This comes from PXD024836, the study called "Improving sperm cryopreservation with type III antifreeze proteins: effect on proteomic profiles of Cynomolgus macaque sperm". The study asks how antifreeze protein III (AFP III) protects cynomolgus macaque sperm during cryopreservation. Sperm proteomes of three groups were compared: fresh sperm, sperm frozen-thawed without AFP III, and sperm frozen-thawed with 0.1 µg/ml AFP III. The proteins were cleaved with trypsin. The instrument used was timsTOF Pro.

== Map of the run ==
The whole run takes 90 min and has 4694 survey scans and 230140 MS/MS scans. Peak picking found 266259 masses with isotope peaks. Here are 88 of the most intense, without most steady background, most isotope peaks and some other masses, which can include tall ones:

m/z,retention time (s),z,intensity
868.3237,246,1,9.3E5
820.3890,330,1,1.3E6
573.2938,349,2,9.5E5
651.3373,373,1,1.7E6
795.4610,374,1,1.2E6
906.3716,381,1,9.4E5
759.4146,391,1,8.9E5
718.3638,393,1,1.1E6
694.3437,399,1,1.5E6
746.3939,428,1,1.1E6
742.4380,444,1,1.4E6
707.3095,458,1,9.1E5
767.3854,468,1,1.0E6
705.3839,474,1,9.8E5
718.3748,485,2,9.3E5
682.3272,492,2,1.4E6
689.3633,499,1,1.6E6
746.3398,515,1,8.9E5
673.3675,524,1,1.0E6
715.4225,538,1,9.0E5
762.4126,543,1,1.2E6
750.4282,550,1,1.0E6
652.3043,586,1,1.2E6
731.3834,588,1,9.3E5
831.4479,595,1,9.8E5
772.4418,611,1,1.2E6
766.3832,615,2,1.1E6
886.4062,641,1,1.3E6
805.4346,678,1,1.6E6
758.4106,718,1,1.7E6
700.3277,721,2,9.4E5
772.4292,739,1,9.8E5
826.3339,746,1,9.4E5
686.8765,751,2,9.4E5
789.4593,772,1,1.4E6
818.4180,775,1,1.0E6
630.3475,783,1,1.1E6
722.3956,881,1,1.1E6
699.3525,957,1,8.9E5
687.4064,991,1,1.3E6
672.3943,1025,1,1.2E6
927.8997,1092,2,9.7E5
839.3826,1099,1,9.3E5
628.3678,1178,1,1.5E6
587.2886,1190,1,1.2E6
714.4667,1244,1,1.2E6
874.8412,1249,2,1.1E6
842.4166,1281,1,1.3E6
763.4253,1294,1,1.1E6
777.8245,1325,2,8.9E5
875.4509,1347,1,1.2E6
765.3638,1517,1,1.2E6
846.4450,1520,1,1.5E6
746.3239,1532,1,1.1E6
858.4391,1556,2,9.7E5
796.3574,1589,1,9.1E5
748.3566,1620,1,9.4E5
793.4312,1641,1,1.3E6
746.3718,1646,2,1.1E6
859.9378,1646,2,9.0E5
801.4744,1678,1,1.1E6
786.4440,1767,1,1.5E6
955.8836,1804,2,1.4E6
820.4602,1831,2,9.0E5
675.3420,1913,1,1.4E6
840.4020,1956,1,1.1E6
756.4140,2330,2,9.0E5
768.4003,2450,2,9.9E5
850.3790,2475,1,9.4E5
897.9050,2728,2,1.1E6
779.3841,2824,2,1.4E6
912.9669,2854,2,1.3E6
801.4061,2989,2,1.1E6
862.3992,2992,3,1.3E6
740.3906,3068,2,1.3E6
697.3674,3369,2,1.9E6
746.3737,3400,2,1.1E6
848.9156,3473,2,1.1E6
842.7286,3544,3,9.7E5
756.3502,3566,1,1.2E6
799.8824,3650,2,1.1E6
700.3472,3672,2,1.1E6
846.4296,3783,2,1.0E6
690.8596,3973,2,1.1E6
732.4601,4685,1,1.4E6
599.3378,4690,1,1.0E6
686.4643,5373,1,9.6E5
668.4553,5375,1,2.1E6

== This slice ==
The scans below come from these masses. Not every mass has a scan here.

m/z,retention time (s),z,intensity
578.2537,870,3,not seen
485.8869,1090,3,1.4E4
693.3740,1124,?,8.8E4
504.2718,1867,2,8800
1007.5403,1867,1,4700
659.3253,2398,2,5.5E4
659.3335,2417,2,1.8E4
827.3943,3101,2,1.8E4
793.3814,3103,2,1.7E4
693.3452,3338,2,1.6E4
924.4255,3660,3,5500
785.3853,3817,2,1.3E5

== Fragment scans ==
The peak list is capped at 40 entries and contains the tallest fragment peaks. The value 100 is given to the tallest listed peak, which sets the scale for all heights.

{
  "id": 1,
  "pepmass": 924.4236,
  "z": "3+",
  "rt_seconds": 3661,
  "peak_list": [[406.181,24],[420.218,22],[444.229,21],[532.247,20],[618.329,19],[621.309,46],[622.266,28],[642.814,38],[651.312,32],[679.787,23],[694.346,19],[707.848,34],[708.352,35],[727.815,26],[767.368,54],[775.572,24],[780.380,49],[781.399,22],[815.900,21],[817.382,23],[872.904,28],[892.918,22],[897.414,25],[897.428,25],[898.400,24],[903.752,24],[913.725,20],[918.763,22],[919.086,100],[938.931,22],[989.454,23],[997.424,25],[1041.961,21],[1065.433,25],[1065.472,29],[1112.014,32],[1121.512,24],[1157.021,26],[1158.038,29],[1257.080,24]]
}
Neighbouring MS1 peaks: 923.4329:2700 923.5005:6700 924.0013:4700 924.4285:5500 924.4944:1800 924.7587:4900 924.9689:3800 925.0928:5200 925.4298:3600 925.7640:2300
First choice: TSAAQAIHPGYGFLSENMEFAELC(+57.02)K (very likely)
Assigned peaks: y6 = 767.37, b8 = 780.38, b13-NH3 2+ = 642.81, b14 2+ 13C = 708.35, b14 2+ = 707.85, b13 2+ = 651.31, b21 2+ = 1112.01, b17 2+ = 872.90, y20 2+ = 1157.02, y19 2+ = 1121.51, p-NH3 3+ = 918.76, y16-H2O 2+ = 938.93, y3 = 420.22, b16 2+ = 815.90, y4-NH3 = 532.25

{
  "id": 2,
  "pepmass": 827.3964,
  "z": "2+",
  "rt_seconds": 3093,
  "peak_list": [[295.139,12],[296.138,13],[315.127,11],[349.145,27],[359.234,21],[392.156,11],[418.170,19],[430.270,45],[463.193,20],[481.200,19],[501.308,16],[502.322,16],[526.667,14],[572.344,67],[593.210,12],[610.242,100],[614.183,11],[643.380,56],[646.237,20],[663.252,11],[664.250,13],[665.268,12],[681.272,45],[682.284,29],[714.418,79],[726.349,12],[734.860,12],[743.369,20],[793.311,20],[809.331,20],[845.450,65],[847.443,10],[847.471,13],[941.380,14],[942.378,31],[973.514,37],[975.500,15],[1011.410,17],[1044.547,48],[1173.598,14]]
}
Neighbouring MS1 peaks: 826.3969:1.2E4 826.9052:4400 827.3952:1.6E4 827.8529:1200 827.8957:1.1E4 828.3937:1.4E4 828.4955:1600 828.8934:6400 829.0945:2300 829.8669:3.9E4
First choice: (-17.03)-QGPTNEAQMAAAAALAR (near certain)
Assigned peaks: b6 = 610.24, y8 = 714.42, y6 = 572.34, y9 = 845.45, y7 = 643.38, y11 = 1044.55, b7 = 681.27, y4 = 430.27, y10 = 973.51, b4-H2O = 349.15, y3 = 359.23, b8 = 809.33, b5-H2O = 463.19, y15 2+ = 743.37, b5 = 481.20, b10 = 1011.41, y5 = 501.31, y12 = 1173.60, b7-NH3 = 664.25, y15-NH3 2+ = 734.86, b6-NH3 = 593.21, int. NEA = 315.13

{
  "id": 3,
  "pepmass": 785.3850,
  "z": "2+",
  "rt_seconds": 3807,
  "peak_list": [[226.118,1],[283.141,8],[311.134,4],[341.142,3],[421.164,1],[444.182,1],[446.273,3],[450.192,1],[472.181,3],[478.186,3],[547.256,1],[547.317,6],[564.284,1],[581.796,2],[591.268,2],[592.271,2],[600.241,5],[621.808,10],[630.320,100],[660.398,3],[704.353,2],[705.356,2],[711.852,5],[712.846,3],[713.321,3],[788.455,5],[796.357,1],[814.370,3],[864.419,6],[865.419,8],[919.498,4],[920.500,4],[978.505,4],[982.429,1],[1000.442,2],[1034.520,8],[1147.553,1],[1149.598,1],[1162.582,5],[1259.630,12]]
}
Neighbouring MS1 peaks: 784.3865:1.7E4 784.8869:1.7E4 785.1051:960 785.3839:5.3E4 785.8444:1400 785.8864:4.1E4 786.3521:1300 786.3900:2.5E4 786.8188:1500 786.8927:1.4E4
First choice: FYPQDMQLTWLK (near certain)
Assigned peaks: y10 2+ = 630.32, y10 = 1259.63, y10-NH3 2+ = 621.81, a2 = 283.14, y8 = 1034.52, y4 = 547.32, y9 = 1162.58, y11 2+ = 711.85, int. PQDMQ = 600.24, y6 = 788.46, b2 = 311.13, y7 13C = 920.50, y7 = 919.50, y5 = 660.40, int. PQD = 341.14, int. PQDMQL = 713.32, y3 = 446.27, int. PQDM = 472.18, y9 2+ = 581.80, int. PQ = 226.12

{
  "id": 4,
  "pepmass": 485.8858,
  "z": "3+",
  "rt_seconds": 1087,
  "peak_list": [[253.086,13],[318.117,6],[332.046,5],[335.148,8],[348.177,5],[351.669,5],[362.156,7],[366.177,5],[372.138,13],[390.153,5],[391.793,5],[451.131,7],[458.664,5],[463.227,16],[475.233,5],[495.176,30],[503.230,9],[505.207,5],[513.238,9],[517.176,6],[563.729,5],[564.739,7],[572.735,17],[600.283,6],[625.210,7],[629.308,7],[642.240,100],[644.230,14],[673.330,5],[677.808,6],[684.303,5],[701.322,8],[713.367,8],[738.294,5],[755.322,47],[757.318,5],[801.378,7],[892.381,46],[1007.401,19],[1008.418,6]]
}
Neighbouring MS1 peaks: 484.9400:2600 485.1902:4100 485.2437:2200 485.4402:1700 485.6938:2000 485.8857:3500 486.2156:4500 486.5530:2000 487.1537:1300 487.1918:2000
First choice: TPIHDHIFC(+57.02)C(+57.02)R (near certain)
Assigned peaks: y4 = 642.24, y5 = 755.32, y6 = 892.38, y3 = 495.18, y7 = 1007.40, y8 2+ = 572.74, int. PIHD = 463.23, int. IHDH = 503.23, int. DHIF = 513.24, b6 = 701.32, int. PIHDHI = 713.37, y2 = 335.15, y4-NH3 = 625.21, int. PIHDH = 600.28, y2-NH3 = 318.12, y10 2+ = 677.81, a6 = 673.33, y8-H2O 2+ = 563.73, y5-NH3 = 738.29

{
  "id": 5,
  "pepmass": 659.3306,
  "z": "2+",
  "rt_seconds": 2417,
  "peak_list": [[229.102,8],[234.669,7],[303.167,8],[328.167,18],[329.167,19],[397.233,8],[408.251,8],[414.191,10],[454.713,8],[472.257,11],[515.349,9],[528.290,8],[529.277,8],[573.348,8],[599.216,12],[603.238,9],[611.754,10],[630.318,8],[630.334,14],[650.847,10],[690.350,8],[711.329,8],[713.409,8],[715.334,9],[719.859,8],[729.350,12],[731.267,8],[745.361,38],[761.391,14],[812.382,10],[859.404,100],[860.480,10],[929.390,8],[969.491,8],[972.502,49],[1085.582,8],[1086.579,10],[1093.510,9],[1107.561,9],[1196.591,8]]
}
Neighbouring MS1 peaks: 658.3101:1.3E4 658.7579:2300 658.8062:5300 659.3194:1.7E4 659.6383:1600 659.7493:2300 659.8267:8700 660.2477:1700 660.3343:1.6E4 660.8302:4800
First choice: MTLLNDASDLPK (very likely)
Assigned peaks: y8 = 859.40, y9 = 972.50, y7 = 745.36, b3-H2O = 328.17, y6 = 630.33, y10 13C = 1086.58, int. LNDA = 414.19, y10 = 1085.58

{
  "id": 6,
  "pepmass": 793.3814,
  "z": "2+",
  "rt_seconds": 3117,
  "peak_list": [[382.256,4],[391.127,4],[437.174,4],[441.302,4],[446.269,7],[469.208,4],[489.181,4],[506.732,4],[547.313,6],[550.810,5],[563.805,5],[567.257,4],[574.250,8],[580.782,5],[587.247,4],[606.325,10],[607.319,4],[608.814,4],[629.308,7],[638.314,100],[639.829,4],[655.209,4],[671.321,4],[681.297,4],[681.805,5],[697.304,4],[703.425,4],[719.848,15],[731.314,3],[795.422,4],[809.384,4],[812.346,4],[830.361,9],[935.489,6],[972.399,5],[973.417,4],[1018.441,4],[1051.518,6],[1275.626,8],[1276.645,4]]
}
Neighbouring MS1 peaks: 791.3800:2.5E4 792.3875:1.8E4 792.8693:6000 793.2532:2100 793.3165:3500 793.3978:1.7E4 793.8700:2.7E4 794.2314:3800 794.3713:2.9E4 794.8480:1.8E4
Relative to scan 3, this peptide measures about 15.99 Da heavier. Recurring here: that scan's y3 and y4. Moved by the same mass, divided by the ion's charge: that scan's y7 to 935.49, y10 to 1275.63, y10 2+ to 638.31, y11 2+ to 719.85.
First choice: FYPQDM(+15.99)QLTWLK (very likely)
Assigned peaks: y10 2+ = 638.31, y11 2+ = 719.85, y10 = 1275.63, y10-H2O 2+ = 629.31, y3 = 446.27, y4 = 547.31, y7 = 935.49, y9-H2O 2+ = 580.78

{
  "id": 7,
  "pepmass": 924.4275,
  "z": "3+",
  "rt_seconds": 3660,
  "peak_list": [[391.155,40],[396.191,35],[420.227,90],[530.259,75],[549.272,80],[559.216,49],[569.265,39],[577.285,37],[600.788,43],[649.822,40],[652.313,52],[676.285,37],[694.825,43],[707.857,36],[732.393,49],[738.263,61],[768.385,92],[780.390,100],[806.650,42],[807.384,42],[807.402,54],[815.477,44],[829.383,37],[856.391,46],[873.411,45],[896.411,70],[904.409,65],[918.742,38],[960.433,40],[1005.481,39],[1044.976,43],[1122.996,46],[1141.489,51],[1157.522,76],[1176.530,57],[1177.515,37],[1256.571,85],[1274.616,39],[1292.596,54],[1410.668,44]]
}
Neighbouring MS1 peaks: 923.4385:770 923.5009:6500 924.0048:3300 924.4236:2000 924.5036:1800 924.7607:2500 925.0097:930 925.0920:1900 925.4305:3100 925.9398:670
The same precursor as scan 1 and at about the same time. The peaks in common include that scan's b8, b14 2+ and y3.
First choice: TSAAQAIHPGYGFLSENMEFAELC(+57.02)K (very likely)
Assigned peaks: b8 = 780.39, y3 = 420.23, y22 2+ = 1256.57, y4 = 549.27, b6 = 530.26, y7 = 896.41, b22 2+ = 1176.53, y9 = 1141.49, b16-NH3 2+ = 807.38, b12-NH3 2+ = 569.27, p-NH3 3+ = 918.74, b14 2+ = 707.86

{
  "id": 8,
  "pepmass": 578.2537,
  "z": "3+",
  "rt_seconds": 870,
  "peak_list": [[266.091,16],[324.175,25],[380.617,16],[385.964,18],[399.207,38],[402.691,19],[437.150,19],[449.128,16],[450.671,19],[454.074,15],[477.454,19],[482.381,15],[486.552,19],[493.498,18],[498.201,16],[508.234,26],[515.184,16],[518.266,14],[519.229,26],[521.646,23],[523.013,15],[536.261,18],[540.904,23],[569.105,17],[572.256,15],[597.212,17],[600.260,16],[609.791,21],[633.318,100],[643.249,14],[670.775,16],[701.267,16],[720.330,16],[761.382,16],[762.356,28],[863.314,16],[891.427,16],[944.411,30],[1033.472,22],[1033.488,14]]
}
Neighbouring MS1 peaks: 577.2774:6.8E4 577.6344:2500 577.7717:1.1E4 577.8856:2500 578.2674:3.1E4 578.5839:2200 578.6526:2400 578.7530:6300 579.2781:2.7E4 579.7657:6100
First choice: PC(+57.02)QEWAAQEPHSHR (very likely)
Assigned peaks: y5 = 633.32, y3 = 399.21, y8-NH3 = 944.41, y6 = 762.36, y9-NH3 2+ = 508.23, y4-NH3 = 519.23, y10 2+ = 609.79, y4 = 536.26, b4 = 515.18, b5 = 701.27, p-H2O 3+ = 572.26, y4-H2O = 518.27

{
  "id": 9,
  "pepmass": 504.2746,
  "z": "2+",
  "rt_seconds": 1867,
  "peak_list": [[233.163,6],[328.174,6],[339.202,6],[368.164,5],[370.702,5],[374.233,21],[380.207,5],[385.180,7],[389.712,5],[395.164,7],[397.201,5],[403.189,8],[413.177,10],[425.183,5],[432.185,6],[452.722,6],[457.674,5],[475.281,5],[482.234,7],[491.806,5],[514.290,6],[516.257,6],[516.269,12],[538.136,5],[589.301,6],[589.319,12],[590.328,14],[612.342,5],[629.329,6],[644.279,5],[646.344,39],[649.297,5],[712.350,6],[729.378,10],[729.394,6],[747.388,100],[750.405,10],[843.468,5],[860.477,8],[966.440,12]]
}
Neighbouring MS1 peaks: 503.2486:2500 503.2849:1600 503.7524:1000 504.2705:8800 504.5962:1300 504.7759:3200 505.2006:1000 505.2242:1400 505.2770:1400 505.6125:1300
First choice: FITGGGTGLGK (near certain)
Assigned peaks: y9 = 747.39, y8 = 646.34, y4 = 374.23, y7 = 589.32, y9-H2O = 729.38, y10 = 860.48, a2 = 233.16, y6-H2O = 514.29, y5 = 475.28

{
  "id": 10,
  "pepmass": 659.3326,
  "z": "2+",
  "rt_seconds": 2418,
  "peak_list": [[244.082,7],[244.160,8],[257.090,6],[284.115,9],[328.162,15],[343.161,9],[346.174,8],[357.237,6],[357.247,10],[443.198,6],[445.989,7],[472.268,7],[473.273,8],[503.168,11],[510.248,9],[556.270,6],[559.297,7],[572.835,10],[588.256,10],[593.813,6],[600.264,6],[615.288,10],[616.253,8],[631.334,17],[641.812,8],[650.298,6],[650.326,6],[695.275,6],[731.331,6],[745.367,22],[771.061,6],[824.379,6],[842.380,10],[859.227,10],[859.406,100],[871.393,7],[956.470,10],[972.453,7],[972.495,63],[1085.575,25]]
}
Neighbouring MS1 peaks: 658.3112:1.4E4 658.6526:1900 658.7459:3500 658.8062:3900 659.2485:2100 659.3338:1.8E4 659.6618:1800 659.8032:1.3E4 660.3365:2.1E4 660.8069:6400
The same precursor as scan 5 and at about the same time. Shared peaks include scan 5's y7, y8, y9 and y10.
First choice: MTLLNDASDLPK (near certain)
Assigned peaks: y8 = 859.41, y9 = 972.50, y10 = 1085.58, y7 = 745.37, b3-H2O = 328.16, y8-NH3 = 842.38, y3 = 357.25, int. LND = 343.16, y2 = 244.16, b3 = 346.17, y5 = 559.30, y4 = 472.27, p-H2O 2+ = 650.33, y11 2+ = 593.81, b5-NH3 = 556.27

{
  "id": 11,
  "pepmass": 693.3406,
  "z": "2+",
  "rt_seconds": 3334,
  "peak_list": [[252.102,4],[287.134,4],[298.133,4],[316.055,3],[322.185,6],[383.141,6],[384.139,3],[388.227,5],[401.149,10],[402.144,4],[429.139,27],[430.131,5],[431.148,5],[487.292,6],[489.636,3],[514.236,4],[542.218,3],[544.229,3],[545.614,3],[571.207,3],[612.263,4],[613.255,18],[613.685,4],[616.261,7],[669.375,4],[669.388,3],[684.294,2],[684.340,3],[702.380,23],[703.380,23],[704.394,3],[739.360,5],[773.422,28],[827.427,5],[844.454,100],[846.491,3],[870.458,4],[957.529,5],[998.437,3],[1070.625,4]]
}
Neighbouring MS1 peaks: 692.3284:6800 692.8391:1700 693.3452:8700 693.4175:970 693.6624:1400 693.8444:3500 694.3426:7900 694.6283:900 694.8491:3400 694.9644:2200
First choice: C(+39.99)GDLLAASQVVNR (likely)
Assigned peaks: y8 = 844.45, y7 = 773.42, b4 = 429.14, y6 = 702.38, b6 = 613.26, y4 = 487.29, y9 = 957.53, y3 = 388.23, y8-NH3 = 827.43, y10 = 1070.63, p-H2O 2+ = 684.34, b3 = 316.06, b5 = 542.22, b10 = 998.44, b7 = 684.29

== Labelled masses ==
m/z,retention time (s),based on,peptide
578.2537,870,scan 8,PC(+57.02)QEWAAQEPHSHR
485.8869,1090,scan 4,TPIHDHIFC(+57.02)C(+57.02)R
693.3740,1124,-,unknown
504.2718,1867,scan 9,FITGGGTGLGK
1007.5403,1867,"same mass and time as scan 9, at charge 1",FITGGGTGLGK
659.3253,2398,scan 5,MTLLNDASDLPK
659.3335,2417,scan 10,MTLLNDASDLPK
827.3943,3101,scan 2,(-17.03)-QGPTNEAQMAAAAALAR
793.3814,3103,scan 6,FYPQDM(+15.99)QLTWLK
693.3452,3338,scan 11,C(+39.99)GDLLAASQVVNR (uncertain)
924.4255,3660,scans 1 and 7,TSAAQAIHPGYGFLSENMEFAELC(+57.02)K
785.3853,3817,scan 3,FYPQDMQLTWLK